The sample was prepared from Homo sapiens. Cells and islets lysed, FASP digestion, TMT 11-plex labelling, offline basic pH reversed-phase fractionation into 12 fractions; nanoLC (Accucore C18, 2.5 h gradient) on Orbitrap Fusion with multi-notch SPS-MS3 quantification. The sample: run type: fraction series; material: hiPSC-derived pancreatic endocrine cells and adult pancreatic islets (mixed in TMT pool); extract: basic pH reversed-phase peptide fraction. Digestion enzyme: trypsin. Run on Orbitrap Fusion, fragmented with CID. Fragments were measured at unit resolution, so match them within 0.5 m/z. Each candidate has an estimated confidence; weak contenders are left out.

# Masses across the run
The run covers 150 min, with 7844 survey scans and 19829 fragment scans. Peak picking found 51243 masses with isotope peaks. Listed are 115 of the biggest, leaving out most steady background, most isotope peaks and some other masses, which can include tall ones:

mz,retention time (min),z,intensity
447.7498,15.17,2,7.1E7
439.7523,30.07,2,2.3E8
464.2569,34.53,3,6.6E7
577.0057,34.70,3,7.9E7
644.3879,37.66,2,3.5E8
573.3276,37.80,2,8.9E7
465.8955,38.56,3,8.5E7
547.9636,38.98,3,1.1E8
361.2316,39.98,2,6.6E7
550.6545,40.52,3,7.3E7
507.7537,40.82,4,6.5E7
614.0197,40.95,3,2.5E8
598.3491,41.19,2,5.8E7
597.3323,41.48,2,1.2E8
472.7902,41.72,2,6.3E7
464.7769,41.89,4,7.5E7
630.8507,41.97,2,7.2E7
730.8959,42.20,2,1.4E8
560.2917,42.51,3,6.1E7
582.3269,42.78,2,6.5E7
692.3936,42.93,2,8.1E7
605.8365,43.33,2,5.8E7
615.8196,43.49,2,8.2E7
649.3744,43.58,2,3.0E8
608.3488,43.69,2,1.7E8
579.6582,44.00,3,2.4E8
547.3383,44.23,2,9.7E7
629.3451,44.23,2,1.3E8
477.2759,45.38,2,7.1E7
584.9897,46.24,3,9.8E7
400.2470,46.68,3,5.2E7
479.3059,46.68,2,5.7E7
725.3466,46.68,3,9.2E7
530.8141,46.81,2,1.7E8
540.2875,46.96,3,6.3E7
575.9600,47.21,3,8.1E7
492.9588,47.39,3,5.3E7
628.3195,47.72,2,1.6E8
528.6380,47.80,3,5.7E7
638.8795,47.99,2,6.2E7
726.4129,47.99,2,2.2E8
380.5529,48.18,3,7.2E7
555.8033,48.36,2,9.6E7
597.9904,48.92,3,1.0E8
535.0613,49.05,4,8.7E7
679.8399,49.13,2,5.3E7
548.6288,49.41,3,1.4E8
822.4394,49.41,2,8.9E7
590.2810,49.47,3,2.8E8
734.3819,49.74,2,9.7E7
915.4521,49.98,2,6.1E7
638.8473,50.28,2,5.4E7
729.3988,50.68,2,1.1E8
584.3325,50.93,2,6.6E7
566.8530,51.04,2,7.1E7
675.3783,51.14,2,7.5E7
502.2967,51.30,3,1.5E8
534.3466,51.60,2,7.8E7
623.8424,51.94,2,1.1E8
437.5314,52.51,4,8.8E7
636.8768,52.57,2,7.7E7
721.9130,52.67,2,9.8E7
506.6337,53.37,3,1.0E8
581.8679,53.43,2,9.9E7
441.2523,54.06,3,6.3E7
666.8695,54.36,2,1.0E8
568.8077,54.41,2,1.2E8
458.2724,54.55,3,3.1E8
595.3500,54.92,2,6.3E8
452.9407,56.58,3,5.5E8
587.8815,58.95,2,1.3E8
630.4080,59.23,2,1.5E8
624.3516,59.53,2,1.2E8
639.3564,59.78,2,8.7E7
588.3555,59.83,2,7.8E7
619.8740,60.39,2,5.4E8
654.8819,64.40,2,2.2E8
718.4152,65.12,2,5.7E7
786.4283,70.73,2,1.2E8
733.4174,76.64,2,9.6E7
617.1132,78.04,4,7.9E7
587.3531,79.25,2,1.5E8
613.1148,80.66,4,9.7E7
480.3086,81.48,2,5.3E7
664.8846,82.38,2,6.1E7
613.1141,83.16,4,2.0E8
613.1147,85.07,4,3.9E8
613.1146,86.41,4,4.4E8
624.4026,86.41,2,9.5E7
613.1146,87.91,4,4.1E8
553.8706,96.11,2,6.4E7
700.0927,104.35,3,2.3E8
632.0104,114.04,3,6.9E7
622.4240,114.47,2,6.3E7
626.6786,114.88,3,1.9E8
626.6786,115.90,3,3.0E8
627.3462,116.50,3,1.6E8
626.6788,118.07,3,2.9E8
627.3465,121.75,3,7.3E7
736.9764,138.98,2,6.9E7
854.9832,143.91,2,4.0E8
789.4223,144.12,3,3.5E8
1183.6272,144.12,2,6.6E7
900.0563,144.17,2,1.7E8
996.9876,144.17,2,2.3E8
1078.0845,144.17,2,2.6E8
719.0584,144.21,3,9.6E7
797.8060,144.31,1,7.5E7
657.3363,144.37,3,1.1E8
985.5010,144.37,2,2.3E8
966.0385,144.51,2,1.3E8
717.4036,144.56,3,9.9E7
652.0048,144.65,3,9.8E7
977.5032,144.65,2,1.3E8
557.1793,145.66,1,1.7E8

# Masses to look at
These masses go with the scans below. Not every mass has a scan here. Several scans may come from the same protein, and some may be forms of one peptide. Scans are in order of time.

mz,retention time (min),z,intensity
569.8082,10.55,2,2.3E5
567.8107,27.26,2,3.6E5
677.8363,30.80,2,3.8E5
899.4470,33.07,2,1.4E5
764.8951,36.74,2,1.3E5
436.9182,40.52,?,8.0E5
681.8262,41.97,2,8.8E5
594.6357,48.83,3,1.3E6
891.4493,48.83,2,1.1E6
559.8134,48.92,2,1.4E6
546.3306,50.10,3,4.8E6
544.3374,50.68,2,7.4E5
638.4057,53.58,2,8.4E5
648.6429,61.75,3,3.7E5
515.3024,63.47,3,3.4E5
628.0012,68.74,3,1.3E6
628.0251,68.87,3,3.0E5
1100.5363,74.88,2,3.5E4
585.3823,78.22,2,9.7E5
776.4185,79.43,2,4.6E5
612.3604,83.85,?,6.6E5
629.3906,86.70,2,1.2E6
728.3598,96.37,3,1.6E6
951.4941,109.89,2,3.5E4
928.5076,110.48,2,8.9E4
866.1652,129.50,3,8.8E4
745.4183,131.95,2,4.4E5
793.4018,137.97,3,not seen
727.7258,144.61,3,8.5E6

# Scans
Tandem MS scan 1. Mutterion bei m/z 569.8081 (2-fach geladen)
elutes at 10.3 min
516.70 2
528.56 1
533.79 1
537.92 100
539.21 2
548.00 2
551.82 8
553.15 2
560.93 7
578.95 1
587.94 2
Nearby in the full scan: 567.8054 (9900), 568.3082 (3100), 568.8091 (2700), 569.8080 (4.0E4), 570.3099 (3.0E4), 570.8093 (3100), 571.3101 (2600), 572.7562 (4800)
ID: (+229.16)-TQM(+15.99)TSAVR (confidence 0.60)
Source protein: DNA-dependent protein kinase catalytic subunit (PRKDC, P78527), if the peptide is right
Peak annotations: 560.93 = precursor-H2O^2

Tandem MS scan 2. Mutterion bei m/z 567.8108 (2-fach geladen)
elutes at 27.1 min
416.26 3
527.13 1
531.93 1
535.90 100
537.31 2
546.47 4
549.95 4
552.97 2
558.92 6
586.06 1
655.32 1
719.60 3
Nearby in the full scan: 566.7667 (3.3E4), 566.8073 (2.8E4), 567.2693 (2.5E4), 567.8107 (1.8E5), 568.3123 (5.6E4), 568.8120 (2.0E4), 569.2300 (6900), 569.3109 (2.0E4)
ID: (+229.16)-ADVAQM(+15.99)VR (confidence 0.90)
Source protein: Transcription termination factor 3, mitochondrial (MTERF3, Q96E29)
Peak annotations: 416.26 = b2, 558.92 = precursor-H2O^2, 719.60 = y6

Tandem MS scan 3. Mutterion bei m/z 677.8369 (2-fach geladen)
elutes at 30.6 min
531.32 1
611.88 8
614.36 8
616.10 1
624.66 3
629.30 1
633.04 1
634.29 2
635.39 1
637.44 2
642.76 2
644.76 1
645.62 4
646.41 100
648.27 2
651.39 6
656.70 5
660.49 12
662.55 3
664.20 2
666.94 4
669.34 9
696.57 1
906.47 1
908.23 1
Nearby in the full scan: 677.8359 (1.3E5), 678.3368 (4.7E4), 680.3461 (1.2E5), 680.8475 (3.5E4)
ID: (+229.16)-ATEATAM(+15.99)AMGR (confidence 0.30) or (+229.16)-ATEATAMAM(+15.99)GR (confidence 0.25)
Localization is not certain.
Source protein: Transcriptional repressor p66-alpha (GATAD2A, Q86YP4), if the peptide is right
Peak annotations (first sequence): 634.29 = y6-H2O, 635.39 = y6-H2O+i

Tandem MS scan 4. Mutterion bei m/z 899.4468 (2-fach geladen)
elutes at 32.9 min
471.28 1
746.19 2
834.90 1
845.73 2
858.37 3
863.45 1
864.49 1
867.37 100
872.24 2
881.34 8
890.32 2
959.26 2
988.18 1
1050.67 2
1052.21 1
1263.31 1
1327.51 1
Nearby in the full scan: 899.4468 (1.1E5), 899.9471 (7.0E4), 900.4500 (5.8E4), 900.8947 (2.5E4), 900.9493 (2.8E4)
ID: (+229.16)-AGLSTSPSAM(+15.99)ASTSER (confidence 0.60)
Source protein: Probable E3 ubiquitin-protein ligase HERC1 (HERC1, Q15751), if the peptide is right
Peak annotations: 890.32 = precursor-H2O^2

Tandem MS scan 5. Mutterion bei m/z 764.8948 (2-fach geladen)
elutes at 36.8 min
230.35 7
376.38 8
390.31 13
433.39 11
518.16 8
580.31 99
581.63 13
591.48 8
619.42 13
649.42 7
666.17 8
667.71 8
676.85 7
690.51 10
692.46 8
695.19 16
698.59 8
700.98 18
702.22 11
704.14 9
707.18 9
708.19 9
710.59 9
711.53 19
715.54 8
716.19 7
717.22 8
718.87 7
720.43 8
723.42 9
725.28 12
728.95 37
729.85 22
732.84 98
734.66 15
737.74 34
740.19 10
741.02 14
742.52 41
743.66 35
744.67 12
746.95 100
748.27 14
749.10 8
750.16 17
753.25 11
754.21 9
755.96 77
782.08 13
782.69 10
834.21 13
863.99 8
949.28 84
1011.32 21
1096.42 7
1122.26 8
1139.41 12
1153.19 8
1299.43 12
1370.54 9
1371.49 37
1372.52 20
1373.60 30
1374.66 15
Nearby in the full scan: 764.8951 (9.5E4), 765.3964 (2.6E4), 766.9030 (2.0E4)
ID: (+229.16)-C(+57.02)QTQSDFGK(+229.16) (confidence 0.99)
Source protein: Maternal embryonic leucine zipper kinase (MELK, Q14680)
Peak annotations: 518.16 = b2, 580.31 = y3, 695.19 = y4, 746.95 = b4, 755.96 = precursor-H2O^2, 782.08 = y5, 834.21 = b5, 949.28 = b6, 1011.32 = y7, 1096.42 = b7, 1139.41 = y8, 1153.19 = b8

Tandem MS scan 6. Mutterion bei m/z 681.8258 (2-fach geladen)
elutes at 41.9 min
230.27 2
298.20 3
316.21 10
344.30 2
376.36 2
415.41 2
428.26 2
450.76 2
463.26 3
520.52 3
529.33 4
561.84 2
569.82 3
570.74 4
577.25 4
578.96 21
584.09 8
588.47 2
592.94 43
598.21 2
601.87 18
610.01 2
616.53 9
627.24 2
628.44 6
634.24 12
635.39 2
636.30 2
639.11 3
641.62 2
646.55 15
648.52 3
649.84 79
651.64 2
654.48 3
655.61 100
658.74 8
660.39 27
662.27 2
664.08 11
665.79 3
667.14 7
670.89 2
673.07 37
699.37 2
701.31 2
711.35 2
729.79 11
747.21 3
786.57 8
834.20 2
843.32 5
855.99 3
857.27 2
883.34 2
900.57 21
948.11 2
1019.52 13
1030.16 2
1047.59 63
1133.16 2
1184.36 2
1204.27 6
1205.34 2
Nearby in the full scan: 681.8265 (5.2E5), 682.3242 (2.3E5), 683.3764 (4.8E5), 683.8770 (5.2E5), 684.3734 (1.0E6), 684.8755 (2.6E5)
ID: (+229.16)-NANSLGGGFHC(+57.02) (confidence 0.99)
Source protein: Glycine amidinotransferase, mitochondrial (GATM, P50440)
Peak annotations: 298.20 = y2-H2O, 316.21 = y2 or a1, 344.30 = b1, 415.41 = b2, 463.26 = y3, 520.52 = y4, 529.33 = b3, 577.25 = y5, 592.94 = b10^2, 616.53 = b4, 634.24 = y6, 635.39 = y6+i, 673.07 = precursor-H2O^2, 711.35 = b5-H2O, 729.79 = b5, 786.57 = b6, 900.57 = b8, 1019.52 = y10, 1047.59 = b9

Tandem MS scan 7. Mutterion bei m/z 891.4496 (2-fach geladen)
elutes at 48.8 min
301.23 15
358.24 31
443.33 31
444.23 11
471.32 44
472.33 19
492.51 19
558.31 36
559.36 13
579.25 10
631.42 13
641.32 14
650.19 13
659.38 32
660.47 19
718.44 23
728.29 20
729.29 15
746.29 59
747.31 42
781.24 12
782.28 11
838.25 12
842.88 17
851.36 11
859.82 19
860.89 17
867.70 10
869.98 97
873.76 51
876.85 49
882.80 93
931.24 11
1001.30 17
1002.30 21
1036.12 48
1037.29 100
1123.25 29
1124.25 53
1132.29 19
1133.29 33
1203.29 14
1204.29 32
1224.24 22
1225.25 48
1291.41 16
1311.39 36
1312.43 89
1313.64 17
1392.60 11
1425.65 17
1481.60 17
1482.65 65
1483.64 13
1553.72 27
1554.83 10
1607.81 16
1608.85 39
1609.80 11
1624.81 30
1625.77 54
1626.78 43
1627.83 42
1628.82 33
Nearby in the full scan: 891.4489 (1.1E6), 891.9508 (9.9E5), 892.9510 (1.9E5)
ID: (+229.16)-AGLSTSPSAMASTSER (confidence 0.99)
Source protein: Probable E3 ubiquitin-protein ligase HERC1 (HERC1, Q15751)
Peak annotations: 301.23 = b1, 358.24 = b2, 443.33 = a3, 471.32 = b3, 472.33 = b3+i, 558.31 = b4, 559.36 = b4+i, 579.25 = y5, 631.42 = a5, 641.32 = b5-H2O, 650.19 = y6, 659.38 = b5, 718.44 = a6, 728.29 = b6-H2O, 746.29 = b6, 781.24 = y7, 882.80 = precursor-H2O^2, 1311.39 = y13, 1481.60 = y15, 1607.81 = b15

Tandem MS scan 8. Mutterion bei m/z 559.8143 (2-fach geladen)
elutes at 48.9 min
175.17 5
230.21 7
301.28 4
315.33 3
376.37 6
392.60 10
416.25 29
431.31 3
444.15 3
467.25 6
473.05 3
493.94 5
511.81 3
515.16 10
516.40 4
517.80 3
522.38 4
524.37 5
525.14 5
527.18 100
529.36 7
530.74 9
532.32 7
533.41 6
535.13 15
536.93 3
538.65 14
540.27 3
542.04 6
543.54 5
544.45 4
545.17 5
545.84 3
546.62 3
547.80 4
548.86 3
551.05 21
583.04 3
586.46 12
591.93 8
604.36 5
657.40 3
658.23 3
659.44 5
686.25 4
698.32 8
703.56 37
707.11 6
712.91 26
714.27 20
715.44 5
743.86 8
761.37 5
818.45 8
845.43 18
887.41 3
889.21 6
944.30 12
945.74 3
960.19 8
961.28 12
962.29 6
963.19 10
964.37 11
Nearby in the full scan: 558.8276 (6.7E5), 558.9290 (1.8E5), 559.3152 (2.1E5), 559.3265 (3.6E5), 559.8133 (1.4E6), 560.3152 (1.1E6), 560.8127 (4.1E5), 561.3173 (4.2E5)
ID: (+229.16)-ADVAQMVR (confidence 0.99)
Source protein: Transcription termination factor 3, mitochondrial (MTERF3, Q96E29)
Peak annotations: 175.17 = y1, 301.28 = b1, 416.25 = b2, 515.16 = b3, 551.05 = precursor-H2O^2, 586.46 = b4, 604.36 = y5, 703.56 = y6, 714.27 = b5, 715.44 = b5+i, 818.45 = y7, 845.43 = b6, 944.30 = b7

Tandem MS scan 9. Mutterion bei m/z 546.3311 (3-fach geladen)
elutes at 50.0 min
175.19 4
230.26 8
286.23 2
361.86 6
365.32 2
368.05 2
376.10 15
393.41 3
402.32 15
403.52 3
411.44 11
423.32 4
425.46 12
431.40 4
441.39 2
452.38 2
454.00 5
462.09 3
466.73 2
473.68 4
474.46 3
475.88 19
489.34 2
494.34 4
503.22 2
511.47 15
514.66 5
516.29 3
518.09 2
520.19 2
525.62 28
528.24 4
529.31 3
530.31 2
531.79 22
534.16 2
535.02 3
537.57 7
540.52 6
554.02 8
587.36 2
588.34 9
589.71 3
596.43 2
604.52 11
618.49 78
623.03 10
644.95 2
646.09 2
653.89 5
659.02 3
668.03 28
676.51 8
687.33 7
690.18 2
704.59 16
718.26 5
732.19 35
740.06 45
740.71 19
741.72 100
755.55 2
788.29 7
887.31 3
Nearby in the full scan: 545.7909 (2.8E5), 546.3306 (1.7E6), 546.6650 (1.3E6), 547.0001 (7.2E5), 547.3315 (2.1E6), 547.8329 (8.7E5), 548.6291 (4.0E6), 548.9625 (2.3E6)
ID: (+229.16)-YK(+229.16)VTVGEVQR (confidence 0.99)
Source protein: Transcription factor AP-2-beta (TFAP2B, Q92481) (or a close relative)
Peak annotations: 175.19 = y1, 365.32 = a1, 376.10 = b2^2, 402.32 = y3, 425.46 = b3^2, 475.88 = b4^2, 525.62 = b5^2, 554.02 = b6^2, 588.34 = y5, 618.49 = b7^2, 623.03 = y9^2, 668.03 = b8^2, 687.33 = y6, 732.19 = b9^2, 788.29 = y7

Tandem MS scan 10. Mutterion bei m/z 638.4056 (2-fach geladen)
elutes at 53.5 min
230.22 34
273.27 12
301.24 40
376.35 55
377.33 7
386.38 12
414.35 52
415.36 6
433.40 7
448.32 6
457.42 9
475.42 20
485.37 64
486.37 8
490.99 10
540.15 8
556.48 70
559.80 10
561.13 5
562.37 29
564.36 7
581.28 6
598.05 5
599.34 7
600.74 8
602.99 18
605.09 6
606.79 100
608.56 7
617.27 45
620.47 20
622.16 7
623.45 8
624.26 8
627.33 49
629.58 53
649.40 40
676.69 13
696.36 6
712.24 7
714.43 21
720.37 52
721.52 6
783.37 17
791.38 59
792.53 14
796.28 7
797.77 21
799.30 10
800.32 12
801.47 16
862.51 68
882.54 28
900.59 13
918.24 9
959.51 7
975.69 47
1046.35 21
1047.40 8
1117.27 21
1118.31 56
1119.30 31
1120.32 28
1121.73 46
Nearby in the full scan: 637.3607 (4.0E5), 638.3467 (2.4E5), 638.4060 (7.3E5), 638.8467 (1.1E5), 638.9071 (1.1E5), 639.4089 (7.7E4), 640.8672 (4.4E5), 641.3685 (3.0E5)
ID: (+229.16)-ALAAASSVK(+229.16) (confidence 0.99)
Source protein: Serine/threonine-protein kinase DCLK2 (DCLK2, Q8N568)
Peak annotations: 273.27 = a1, 301.24 = b1, 376.35 = y1, 377.33 = y1+i, 386.38 = a2, 414.35 = b2, 415.36 = b2+i, 457.42 = a3 or y2-H2O, 475.42 = y2, 485.37 = b3, 486.37 = b3+i, 556.48 = b4, 562.37 = y3, 599.34 = a5, 627.33 = b5, 629.58 = precursor-H2O^2, 649.40 = y4, 696.36 = b6-H2O, 714.43 = b6, 720.37 = y5, 721.52 = y5+i, 783.37 = b7-H2O, 791.38 = y6, 792.53 = y6+i, 801.47 = b7, 862.51 = y7, 882.54 = b8-H2O, 900.59 = b8, 975.69 = y8

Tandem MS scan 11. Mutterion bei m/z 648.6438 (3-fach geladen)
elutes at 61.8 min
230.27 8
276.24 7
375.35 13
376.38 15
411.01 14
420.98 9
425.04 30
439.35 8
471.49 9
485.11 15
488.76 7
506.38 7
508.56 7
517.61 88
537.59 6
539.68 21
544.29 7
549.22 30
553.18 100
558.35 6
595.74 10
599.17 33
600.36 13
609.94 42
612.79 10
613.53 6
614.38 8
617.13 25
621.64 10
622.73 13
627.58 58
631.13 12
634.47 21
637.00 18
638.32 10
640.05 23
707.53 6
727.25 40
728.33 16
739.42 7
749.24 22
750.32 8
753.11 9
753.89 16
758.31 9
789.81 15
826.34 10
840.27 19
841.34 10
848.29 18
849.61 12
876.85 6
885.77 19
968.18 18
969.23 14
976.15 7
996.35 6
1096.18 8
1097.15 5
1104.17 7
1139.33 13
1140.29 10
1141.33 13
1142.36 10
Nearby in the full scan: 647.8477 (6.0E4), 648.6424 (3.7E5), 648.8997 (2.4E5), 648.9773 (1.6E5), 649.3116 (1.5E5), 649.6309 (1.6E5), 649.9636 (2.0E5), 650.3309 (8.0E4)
ID: (+229.16)-EM(+15.99)QDVQGALQC(+57.02)YTR (confidence 0.99)
Source protein: UDP-N-acetylglucosamine--peptide N-acetylglucosaminyltransferase 110 kDa subunit (OGT, O15294)
Peak annotations: 276.24 = y2, 485.11 = y8^2, 488.76 = b6^2, 517.61 = b7^2, 539.68 = y9-H2O^2, 549.22 = y9^2, 553.18 = b8^2, 599.17 = y4, 600.36 = y4+i, 727.25 = y5, 728.33 = y5+i, 749.24 = b4, 750.32 = b4+i, 840.27 = y6, 841.34 = y6+i, 848.29 = b5

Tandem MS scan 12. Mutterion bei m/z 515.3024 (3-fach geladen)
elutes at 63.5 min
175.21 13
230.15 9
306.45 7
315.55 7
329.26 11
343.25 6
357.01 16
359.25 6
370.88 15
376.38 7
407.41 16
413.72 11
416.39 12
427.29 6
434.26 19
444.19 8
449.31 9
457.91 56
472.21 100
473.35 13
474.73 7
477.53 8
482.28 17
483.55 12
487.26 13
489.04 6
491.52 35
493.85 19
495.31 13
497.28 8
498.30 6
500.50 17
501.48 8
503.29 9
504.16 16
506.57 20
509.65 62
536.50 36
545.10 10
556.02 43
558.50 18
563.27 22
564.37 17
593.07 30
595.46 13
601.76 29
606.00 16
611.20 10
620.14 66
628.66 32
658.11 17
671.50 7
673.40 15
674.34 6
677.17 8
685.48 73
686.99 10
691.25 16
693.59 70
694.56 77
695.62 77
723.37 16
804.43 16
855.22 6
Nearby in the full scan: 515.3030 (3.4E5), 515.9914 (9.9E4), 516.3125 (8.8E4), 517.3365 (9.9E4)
ID: (+229.16)-RLLQLQEQMR (confidence 0.99)
Source protein: Desmoplakin (DSP, P15924)
Peak annotations: 175.21 = y1, 370.88 = b4^2, 427.29 = b5^2, 434.26 = y3, 482.28 = b2-NH3 or b6-H2O^2, 491.52 = b6^2, 509.65 = precursor-H2O^3, 556.02 = b7^2, 563.27 = y4, 595.46 = b3-NH3, 620.14 = b8^2, 685.48 = b9^2, 691.25 = y5, 804.43 = y6

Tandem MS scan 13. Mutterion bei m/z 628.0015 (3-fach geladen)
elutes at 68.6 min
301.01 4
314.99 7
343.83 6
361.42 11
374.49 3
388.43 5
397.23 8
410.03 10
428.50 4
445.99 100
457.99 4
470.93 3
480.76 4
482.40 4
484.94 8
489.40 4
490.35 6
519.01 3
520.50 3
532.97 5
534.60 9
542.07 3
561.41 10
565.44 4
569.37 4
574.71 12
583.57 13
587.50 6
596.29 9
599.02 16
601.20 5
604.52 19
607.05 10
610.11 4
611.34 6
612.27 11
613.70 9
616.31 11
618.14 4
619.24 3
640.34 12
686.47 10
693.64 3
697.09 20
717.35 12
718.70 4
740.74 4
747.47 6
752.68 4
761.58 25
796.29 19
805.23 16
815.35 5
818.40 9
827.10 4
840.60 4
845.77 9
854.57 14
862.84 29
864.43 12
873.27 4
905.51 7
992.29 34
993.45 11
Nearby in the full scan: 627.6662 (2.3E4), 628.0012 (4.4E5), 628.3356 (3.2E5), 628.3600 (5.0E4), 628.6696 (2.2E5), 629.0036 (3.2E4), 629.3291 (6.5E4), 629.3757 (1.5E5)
ID: (+229.16)-IREFDSSTLNESVR (confidence 0.99)
Source protein: Protein YIPF6 (YIPF6, Q96EC8)
Peak annotations: 361.42 = y3, 410.03 = y7^2, 445.99 = b5^2, 482.40 = b2-NH3, 490.35 = y4, 532.97 = b7^2, 583.57 = b8^2, 604.52 = y5, 640.34 = b9^2, 697.09 = b10^2, 717.35 = y6, 761.58 = b11^2 or y13-H2O^2, 805.23 = b12^2, 818.40 = y7, 854.57 = b13^2, 905.51 = y8, 992.29 = y9, 993.45 = y9+i

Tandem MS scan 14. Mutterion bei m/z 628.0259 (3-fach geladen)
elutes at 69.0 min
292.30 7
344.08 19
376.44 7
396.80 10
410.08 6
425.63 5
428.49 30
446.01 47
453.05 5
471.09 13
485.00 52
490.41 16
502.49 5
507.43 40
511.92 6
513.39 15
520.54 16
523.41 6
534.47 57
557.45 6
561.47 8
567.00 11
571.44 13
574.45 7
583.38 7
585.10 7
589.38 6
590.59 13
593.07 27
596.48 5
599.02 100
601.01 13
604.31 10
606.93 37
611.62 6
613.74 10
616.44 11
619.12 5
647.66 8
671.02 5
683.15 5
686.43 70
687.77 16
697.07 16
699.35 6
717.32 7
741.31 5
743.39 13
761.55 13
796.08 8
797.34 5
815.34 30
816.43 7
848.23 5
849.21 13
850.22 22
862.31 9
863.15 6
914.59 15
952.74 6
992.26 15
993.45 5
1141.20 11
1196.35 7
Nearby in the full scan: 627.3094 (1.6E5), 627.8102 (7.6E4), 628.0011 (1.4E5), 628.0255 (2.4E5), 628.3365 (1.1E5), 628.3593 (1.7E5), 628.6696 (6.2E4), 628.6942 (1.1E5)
ID: (+229.16)-LNM(+15.99)HNLVEPVNK(+229.16) (confidence 0.99)
Source protein: mRNA-decapping enzyme 1A (DCP1A, Q9NPI6)
Peak annotations: 376.44 = y1, 428.49 = b5^2, 485.00 = b6^2, 490.41 = y2, 534.47 = b7^2, 571.44 = y8^2 or y3-H2O, 589.38 = y3, 599.02 = b8^2, 604.31 = b3, 647.66 = b9^2, 686.43 = y4, 697.07 = b10^2, 741.31 = b4, 761.55 = y11-H2O^2, 815.34 = y5, 816.43 = y5+i, 914.59 = y6

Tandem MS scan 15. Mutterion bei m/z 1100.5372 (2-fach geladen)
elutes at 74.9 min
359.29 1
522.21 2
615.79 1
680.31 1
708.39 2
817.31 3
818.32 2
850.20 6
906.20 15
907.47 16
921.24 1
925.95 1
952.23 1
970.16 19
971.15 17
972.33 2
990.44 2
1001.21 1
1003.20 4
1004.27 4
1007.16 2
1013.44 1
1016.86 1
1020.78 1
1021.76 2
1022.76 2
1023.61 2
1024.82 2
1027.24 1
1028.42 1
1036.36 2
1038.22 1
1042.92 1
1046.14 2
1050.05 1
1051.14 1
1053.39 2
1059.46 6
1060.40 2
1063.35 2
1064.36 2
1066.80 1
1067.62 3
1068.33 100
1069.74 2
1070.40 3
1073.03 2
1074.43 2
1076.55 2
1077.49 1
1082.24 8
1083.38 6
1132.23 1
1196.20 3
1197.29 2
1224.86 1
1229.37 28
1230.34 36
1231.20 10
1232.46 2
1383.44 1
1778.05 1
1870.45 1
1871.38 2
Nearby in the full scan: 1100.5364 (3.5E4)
ID: (+229.16)-EYWM(+15.99)DPEGEMK(+229.16)PGR as its M+1 isotope (confidence 0.99)
Source protein: Activated RNA polymerase II transcriptional coactivator p15 (SUB1, P53999)
Peak annotations: 817.31 = y5, 818.32 = y5+i, 970.16 = b5, 1003.20 = y7, 1196.20 = b7, 1197.29 = b7+i, 1229.37 = y9

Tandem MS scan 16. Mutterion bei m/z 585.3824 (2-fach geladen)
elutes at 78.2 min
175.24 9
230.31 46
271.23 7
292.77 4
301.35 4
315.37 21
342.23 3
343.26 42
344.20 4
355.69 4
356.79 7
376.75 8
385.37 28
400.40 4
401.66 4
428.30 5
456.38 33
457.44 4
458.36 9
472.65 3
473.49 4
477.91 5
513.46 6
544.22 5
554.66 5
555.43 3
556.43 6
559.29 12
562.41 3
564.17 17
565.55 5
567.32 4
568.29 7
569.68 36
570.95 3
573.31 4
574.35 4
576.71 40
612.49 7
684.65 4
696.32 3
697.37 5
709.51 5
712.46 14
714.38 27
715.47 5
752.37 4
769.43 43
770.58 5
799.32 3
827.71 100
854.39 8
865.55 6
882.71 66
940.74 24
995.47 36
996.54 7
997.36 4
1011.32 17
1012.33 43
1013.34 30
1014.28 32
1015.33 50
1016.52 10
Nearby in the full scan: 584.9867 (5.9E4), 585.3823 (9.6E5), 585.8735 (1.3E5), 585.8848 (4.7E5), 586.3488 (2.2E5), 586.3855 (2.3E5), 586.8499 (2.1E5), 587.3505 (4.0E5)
ID: (+229.16)-IIQQGLIR (confidence 0.98)
Source protein: Transcriptional repressor p66-alpha (GATAD2A, Q86YP4)
Peak annotations: 175.24 = y1, 271.23 = y2-NH3, 315.37 = a1, 343.26 = b1, 428.30 = a2, 456.38 = b2, 457.44 = b2+i, 458.36 = y4, 556.43 = a3, 567.32 = b3-NH3, 576.71 = precursor-H2O^2, 697.37 = y6-NH3, 712.46 = b4, 714.38 = y6, 715.47 = y6+i, 769.43 = b5, 770.58 = b5+i, 827.71 = y7, 865.55 = b6-NH3, 882.71 = b6, 995.47 = b7, 996.54 = b7+i

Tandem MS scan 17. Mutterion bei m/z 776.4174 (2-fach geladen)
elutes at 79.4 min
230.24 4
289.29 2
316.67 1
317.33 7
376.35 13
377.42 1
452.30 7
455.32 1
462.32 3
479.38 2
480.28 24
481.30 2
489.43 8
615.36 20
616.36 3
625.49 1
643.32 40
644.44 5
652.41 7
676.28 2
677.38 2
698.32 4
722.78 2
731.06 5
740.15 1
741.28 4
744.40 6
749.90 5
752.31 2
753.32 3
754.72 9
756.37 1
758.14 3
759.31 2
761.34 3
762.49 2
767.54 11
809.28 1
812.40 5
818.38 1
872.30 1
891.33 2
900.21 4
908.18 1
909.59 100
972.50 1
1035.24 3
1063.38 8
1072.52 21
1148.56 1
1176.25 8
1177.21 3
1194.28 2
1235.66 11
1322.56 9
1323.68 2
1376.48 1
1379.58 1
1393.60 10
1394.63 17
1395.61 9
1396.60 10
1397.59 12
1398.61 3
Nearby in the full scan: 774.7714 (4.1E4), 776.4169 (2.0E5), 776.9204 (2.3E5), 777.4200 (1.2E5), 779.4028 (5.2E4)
ID: (+229.16)-SYYPC(+57.02)YLK(+229.16) (confidence 0.99)
Source protein: Protein DOP1B (DOP1B, Q9Y3R5)
Peak annotations: 289.29 = a1, 317.33 = b1, 376.35 = y1, 377.42 = y1+i, 452.30 = a2, 462.32 = b2-H2O, 480.28 = b2, 481.30 = b2+i, 489.43 = y2, 615.36 = a3, 643.32 = b3, 644.44 = b3+i, 652.41 = y3, 767.54 = precursor-H2O^2, 812.40 = y4, 900.21 = b5, 909.59 = y5, 1063.38 = b6, 1072.52 = y6, 1235.66 = y7

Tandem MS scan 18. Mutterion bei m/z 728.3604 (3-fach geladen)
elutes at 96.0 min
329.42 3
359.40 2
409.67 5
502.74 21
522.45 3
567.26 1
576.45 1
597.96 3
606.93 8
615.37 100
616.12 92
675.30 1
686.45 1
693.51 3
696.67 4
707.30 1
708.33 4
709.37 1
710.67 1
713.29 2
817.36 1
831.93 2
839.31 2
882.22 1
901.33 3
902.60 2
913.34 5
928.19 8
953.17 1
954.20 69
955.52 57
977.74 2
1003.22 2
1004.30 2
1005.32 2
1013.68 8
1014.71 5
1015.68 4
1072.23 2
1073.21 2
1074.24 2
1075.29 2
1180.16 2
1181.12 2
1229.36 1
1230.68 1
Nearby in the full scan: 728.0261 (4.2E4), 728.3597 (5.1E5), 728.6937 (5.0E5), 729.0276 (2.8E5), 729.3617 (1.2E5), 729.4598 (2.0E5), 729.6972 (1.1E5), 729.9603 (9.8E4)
ID: (+229.16)-EYWMDPEGEMK(+229.16)PGR (confidence 0.99)
Source protein: Activated RNA polymerase II transcriptional coactivator p15 (SUB1, P53999)
Peak annotations: 359.40 = b1, 409.67 = y5^2, 502.74 = y7^2, 522.45 = b2, 615.37 = y9^2, 708.33 = b3, 709.37 = b3+i, 913.34 = y13^2, 928.19 = b11^2, 954.20 = b5

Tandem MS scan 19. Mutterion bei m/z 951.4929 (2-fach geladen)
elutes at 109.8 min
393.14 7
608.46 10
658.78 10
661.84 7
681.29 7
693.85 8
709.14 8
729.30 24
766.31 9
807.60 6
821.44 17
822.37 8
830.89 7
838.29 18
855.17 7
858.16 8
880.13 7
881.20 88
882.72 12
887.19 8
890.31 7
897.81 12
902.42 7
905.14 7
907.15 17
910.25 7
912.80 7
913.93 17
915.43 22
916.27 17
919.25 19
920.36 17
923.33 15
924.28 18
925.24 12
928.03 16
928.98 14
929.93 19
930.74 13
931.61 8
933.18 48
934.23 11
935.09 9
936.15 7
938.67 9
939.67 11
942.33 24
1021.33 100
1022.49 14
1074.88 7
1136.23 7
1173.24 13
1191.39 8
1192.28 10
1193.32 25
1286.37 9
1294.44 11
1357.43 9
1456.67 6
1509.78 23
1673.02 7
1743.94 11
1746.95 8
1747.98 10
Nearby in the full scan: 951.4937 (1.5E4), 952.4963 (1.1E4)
ID: (+229.16)-YSQTGN(+0.98)YELAVALSR (confidence 0.98)
Source protein: Dolichyl-diphosphooligosaccharide--protein glycosyltransferase 48 kDa subunit (DDOST, P39656)
Peak annotations: 393.14 = b1, 681.29 = a4, 709.14 = b4, 729.30 = y7, 766.31 = b5, 858.16 = y8, 881.20 = b6, 942.33 = precursor-H2O^2, 1021.33 = y9, 1022.49 = y9+i, 1136.23 = y10, 1173.24 = b8, 1193.32 = y11, 1286.37 = b9, 1294.44 = y12, 1357.43 = b10, 1456.67 = b11, 1509.78 = y14 or b12-H2O

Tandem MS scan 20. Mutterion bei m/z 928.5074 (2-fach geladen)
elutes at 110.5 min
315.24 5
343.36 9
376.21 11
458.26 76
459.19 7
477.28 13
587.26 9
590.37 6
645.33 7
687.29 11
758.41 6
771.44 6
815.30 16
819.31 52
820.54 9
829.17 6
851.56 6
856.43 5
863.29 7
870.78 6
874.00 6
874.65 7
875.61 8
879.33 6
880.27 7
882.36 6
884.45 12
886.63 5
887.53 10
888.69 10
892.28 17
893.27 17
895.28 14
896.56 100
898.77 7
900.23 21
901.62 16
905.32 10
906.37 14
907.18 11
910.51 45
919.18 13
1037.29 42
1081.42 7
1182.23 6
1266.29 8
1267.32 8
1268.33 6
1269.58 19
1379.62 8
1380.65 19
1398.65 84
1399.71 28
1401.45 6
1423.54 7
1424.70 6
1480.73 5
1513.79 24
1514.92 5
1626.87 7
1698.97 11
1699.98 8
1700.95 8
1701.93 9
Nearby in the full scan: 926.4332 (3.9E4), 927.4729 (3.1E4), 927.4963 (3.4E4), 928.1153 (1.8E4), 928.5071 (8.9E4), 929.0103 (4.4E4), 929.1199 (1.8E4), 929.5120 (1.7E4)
ID: (+229.16)-LN(+0.98)ESTFDTQITK(+229.16) (confidence 0.99)
Source protein: DNA-dependent protein kinase catalytic subunit (PRKDC, P78527)
Peak annotations: 315.24 = a1, 343.36 = b1, 376.21 = y1, 458.26 = b2, 477.28 = y2, 587.26 = b3, 590.37 = y3, 758.41 = b5-NH3, 819.31 = y5, 905.32 = b6-NH3, 1037.29 = b7, 1081.42 = y7, 1269.58 = y9, 1379.62 = b10, 1380.65 = y10-H2O, 1398.65 = y10, 1399.71 = y10+i, 1480.73 = b11, 1513.79 = y11, 1514.92 = y11+i

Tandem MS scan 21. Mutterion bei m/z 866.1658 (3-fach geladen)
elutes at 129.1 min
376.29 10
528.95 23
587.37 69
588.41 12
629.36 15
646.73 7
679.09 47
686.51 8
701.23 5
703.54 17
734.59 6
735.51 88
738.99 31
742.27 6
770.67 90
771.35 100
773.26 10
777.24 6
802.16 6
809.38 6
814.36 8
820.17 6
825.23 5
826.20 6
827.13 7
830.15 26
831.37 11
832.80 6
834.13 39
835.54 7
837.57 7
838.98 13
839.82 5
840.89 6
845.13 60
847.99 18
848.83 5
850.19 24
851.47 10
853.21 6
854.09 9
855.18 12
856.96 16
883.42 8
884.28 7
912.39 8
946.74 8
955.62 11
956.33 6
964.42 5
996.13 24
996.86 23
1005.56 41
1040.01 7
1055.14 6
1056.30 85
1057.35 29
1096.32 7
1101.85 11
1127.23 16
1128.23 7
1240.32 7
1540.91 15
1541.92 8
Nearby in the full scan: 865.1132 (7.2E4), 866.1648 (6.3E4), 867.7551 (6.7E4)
ID: (+229.16)-K(+229.16)FM(+15.99)QTFVLAPEGSVPNK(+229.16) (confidence 0.99)
Source protein: Ras GTPase-activating protein-binding protein 2 (G3BP2, Q9UN86)
Peak annotations: 376.29 = y1, 528.95 = y8^2, 587.37 = y3 or b1, 629.36 = b6^2, 679.09 = b7^2, 686.51 = y4, 735.51 = b8^2, 771.35 = b9^2, 773.26 = y5, 830.15 = y6, 912.39 = b12^2, 1005.56 = y16^2 or b14^2, 1056.30 = y8, 1057.35 = y8+i, 1101.85 = b16-H2O^2, 1127.23 = y9, 1128.23 = y9+i, 1540.91 = b9, 1541.92 = b9+i

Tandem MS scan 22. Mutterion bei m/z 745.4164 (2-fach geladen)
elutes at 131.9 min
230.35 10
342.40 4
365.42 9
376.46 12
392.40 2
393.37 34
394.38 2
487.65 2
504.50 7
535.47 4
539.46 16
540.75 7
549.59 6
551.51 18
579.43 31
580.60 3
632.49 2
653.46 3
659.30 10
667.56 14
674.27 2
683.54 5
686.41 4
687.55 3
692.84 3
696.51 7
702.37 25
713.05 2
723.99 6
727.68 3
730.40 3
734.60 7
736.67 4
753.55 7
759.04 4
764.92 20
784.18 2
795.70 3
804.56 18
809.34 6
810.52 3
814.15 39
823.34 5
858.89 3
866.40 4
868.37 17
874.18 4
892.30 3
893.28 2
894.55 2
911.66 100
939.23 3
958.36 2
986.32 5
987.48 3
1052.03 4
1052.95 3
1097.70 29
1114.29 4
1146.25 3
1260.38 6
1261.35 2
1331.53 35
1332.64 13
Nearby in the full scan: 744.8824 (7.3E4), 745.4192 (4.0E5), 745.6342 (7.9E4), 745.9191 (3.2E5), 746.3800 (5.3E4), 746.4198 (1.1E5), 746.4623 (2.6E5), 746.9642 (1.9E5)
ID: (+229.16)-YWPFYQK(+229.16) (confidence 0.99)
Source protein: Glycine amidinotransferase, mitochondrial (GATM, P50440)
Peak annotations: 365.42 = a1, 376.46 = y1, 393.37 = b1, 394.38 = b1+i, 504.50 = y2, 549.59 = y6^2, 551.51 = a2, 579.43 = b2, 580.60 = b2+i, 667.56 = y3, 736.67 = precursor-H2O^2, 894.55 = y5-NH3, 911.66 = y5, 1097.70 = y6

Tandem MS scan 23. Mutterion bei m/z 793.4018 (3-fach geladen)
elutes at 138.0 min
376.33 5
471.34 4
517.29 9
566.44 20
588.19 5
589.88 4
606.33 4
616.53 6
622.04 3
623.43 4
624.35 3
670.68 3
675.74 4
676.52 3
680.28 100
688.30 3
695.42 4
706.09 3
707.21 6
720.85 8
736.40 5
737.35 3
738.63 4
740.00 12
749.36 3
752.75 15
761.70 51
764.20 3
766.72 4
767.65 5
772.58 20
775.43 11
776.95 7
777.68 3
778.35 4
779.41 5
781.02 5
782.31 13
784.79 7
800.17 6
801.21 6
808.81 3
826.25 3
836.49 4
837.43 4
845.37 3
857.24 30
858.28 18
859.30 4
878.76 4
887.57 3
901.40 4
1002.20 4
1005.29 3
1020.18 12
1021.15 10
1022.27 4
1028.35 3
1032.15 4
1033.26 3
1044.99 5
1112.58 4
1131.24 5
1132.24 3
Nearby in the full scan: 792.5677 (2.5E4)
ID: (+229.16)-SIEELC(+57.02)AVNLYGPDAQVDR (confidence 0.99)
Source protein: DNA-dependent protein kinase catalytic subunit (PRKDC, P78527)
Peak annotations: 517.29 = y4, 588.19 = y5, 680.28 = b10^2, 688.30 = b4, 752.75 = b11-H2O^2 or b11-NH3^2, 761.70 = b11^2, 782.31 = y7-H2O, 800.17 = y7, 857.24 = y8, 858.28 = y8+i, 1020.18 = y9, 1021.15 = y9+i

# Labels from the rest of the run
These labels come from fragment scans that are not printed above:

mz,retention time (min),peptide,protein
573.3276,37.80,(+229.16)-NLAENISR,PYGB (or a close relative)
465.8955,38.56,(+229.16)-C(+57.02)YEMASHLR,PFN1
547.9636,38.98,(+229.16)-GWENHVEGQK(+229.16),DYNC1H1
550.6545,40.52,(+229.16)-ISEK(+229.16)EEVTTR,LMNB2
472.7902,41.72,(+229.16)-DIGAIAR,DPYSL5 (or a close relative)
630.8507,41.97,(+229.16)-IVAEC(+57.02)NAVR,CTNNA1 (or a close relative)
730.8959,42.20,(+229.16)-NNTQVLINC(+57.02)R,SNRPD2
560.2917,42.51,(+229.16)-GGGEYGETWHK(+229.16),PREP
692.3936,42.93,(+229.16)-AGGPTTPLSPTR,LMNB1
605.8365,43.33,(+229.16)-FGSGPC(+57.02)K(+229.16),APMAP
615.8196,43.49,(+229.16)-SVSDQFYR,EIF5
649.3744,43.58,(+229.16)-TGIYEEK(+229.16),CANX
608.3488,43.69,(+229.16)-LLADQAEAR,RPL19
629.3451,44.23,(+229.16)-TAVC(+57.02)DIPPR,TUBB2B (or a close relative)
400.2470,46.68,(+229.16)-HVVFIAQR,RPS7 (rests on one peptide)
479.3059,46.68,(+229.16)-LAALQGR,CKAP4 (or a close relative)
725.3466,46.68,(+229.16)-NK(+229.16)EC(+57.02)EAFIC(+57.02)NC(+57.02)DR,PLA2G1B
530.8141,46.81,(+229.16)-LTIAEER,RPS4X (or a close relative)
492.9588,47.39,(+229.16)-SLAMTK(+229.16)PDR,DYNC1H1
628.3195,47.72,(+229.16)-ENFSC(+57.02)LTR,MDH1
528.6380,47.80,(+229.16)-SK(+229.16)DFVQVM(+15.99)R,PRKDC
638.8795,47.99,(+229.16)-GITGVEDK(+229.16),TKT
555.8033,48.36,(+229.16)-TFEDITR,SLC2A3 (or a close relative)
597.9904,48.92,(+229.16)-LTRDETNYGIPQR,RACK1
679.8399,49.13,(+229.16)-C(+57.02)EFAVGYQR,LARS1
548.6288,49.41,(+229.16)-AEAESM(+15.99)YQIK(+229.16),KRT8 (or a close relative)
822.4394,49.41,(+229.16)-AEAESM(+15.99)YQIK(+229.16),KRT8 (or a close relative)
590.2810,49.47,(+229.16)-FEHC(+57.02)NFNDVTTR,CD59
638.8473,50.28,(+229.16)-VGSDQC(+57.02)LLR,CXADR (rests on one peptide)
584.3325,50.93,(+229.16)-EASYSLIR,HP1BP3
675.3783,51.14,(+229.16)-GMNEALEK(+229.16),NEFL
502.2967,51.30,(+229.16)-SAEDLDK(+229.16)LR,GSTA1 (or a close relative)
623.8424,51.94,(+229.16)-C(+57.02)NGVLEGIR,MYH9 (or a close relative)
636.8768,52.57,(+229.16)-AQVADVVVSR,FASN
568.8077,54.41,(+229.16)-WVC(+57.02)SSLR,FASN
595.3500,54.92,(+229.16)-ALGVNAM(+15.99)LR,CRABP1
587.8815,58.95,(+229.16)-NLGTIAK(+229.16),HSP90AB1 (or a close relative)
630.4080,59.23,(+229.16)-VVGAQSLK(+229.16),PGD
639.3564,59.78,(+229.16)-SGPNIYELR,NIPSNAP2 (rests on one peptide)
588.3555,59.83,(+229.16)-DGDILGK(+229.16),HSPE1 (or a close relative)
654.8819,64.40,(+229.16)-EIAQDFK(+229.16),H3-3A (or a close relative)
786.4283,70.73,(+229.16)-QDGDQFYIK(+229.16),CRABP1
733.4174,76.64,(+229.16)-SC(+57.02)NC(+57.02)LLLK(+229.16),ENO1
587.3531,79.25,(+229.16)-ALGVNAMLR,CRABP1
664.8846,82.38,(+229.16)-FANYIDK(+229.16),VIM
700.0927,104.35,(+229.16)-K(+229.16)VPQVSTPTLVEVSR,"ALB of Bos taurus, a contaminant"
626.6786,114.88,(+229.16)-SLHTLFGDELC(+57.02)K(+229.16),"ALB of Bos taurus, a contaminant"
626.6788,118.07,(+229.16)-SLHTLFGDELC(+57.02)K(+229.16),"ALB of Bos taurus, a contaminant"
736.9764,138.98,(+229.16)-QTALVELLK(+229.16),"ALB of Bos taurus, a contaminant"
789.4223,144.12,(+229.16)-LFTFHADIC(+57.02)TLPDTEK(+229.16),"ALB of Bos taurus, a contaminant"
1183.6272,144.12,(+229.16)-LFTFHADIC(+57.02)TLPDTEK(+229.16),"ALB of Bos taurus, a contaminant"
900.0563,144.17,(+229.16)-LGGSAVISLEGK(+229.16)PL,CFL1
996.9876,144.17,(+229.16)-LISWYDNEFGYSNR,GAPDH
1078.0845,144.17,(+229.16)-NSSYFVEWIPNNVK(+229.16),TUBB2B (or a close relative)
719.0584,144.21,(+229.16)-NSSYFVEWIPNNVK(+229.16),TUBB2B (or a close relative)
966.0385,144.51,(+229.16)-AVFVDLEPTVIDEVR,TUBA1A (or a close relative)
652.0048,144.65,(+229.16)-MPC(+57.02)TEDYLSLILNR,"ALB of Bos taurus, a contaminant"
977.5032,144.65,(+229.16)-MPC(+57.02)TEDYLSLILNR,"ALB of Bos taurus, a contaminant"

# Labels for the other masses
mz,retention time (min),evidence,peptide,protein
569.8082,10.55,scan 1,(+229.16)-TQM(+15.99)TSAVR (uncertain),"PRKDC, if the peptide is right"
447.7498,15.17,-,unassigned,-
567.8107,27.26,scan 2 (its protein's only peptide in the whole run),(+229.16)-ADVAQM(+15.99)VR,MTERF3 (rests on one peptide)
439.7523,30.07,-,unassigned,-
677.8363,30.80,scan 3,(+229.16)-ATEATAM(+15.99)AMGR (only a guess),"GATAD2A, if the peptide is right"
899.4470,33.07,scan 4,(+229.16)-AGLSTSPSAM(+15.99)ASTSER (uncertain),"HERC1, if the peptide is right"
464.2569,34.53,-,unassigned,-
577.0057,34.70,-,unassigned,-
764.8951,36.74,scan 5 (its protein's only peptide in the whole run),(+229.16)-C(+57.02)QTQSDFGK(+229.16),MELK (rests on one peptide)
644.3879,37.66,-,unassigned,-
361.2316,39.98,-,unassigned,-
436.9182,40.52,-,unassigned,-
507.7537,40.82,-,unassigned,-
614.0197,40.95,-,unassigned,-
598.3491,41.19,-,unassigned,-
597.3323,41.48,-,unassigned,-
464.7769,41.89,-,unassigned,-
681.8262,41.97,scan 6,(+229.16)-NANSLGGGFHC(+57.02),GATM
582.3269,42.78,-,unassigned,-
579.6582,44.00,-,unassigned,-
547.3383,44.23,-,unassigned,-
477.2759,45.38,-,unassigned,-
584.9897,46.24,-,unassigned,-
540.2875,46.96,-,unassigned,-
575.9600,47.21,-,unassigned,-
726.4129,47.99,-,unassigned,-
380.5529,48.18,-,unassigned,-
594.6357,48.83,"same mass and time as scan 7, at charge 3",(+229.16)-AGLSTSPSAMASTSER,HERC1
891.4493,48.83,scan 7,(+229.16)-AGLSTSPSAMASTSER,HERC1
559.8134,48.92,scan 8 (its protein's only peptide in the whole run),(+229.16)-ADVAQMVR,MTERF3 (rests on one peptide)
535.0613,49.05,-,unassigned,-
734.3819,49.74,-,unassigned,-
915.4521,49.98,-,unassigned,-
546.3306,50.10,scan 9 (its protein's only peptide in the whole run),(+229.16)-YK(+229.16)VTVGEVQR,TFAP2B (or a close relative) (rests on one peptide)
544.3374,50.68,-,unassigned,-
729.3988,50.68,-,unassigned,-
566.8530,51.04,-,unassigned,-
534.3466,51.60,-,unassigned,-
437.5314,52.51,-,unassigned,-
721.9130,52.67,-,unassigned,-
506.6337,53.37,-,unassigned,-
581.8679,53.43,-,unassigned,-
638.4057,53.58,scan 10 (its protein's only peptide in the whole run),(+229.16)-ALAAASSVK(+229.16),DCLK2 (rests on one peptide)
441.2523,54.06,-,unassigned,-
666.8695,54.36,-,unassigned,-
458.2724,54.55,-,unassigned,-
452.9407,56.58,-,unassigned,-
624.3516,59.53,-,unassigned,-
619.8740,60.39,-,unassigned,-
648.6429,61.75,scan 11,(+229.16)-EM(+15.99)QDVQGALQC(+57.02)YTR,OGT
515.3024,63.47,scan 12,(+229.16)-RLLQLQEQMR,DSP
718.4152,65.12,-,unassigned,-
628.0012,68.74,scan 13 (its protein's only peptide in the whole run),(+229.16)-IREFDSSTLNESVR,YIPF6 (rests on one peptide)
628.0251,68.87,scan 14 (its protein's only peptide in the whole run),(+229.16)-LNM(+15.99)HNLVEPVNK(+229.16),DCP1A (rests on one peptide)
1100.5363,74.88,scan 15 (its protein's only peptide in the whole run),(+229.16)-EYWM(+15.99)DPEGEMK(+229.16)PGR as its M+1 isotope,SUB1 (rests on one peptide)
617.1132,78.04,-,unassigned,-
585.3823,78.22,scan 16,(+229.16)-IIQQGLIR,GATAD2A
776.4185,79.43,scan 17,(+229.16)-SYYPC(+57.02)YLK(+229.16),DOP1B
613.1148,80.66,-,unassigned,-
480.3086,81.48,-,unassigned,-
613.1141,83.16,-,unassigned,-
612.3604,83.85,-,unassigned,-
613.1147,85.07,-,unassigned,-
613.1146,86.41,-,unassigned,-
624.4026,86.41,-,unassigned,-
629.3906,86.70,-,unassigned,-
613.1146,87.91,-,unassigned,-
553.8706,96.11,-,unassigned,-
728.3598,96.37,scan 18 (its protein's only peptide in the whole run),(+229.16)-EYWMDPEGEMK(+229.16)PGR,SUB1 (rests on one peptide)
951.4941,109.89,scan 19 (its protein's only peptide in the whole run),(+229.16)-YSQTGN(+0.98)YELAVALSR,DDOST (rests on one peptide)
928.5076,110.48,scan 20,(+229.16)-LN(+0.98)ESTFDTQITK(+229.16),PRKDC
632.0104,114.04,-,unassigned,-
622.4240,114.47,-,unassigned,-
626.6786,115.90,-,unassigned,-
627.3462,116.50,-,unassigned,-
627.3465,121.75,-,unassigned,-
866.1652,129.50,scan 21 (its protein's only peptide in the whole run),(+229.16)-K(+229.16)FM(+15.99)QTFVLAPEGSVPNK(+229.16),G3BP2 (rests on one peptide)
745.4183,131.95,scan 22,(+229.16)-YWPFYQK(+229.16),GATM
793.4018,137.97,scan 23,(+229.16)-SIEELC(+57.02)AVNLYGPDAQVDR,PRKDC
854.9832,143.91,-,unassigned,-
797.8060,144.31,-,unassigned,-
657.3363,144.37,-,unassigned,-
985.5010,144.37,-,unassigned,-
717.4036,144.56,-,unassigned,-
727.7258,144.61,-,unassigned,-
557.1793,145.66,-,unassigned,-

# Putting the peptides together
- Scans 6 and 22: 2 peptides of Glycine amidinotransferase, mitochondrial (GATM, P50440). These scans cover residues 103-109 and 397-407 of its 423 residues.
- Scans 20 and 23: 2 peptides of DNA-dependent protein kinase catalytic subunit (PRKDC, P78527). These scans cover residues 1427-1445 and 1858-1869 of its 4128 residues. Scan 1 may belong here too.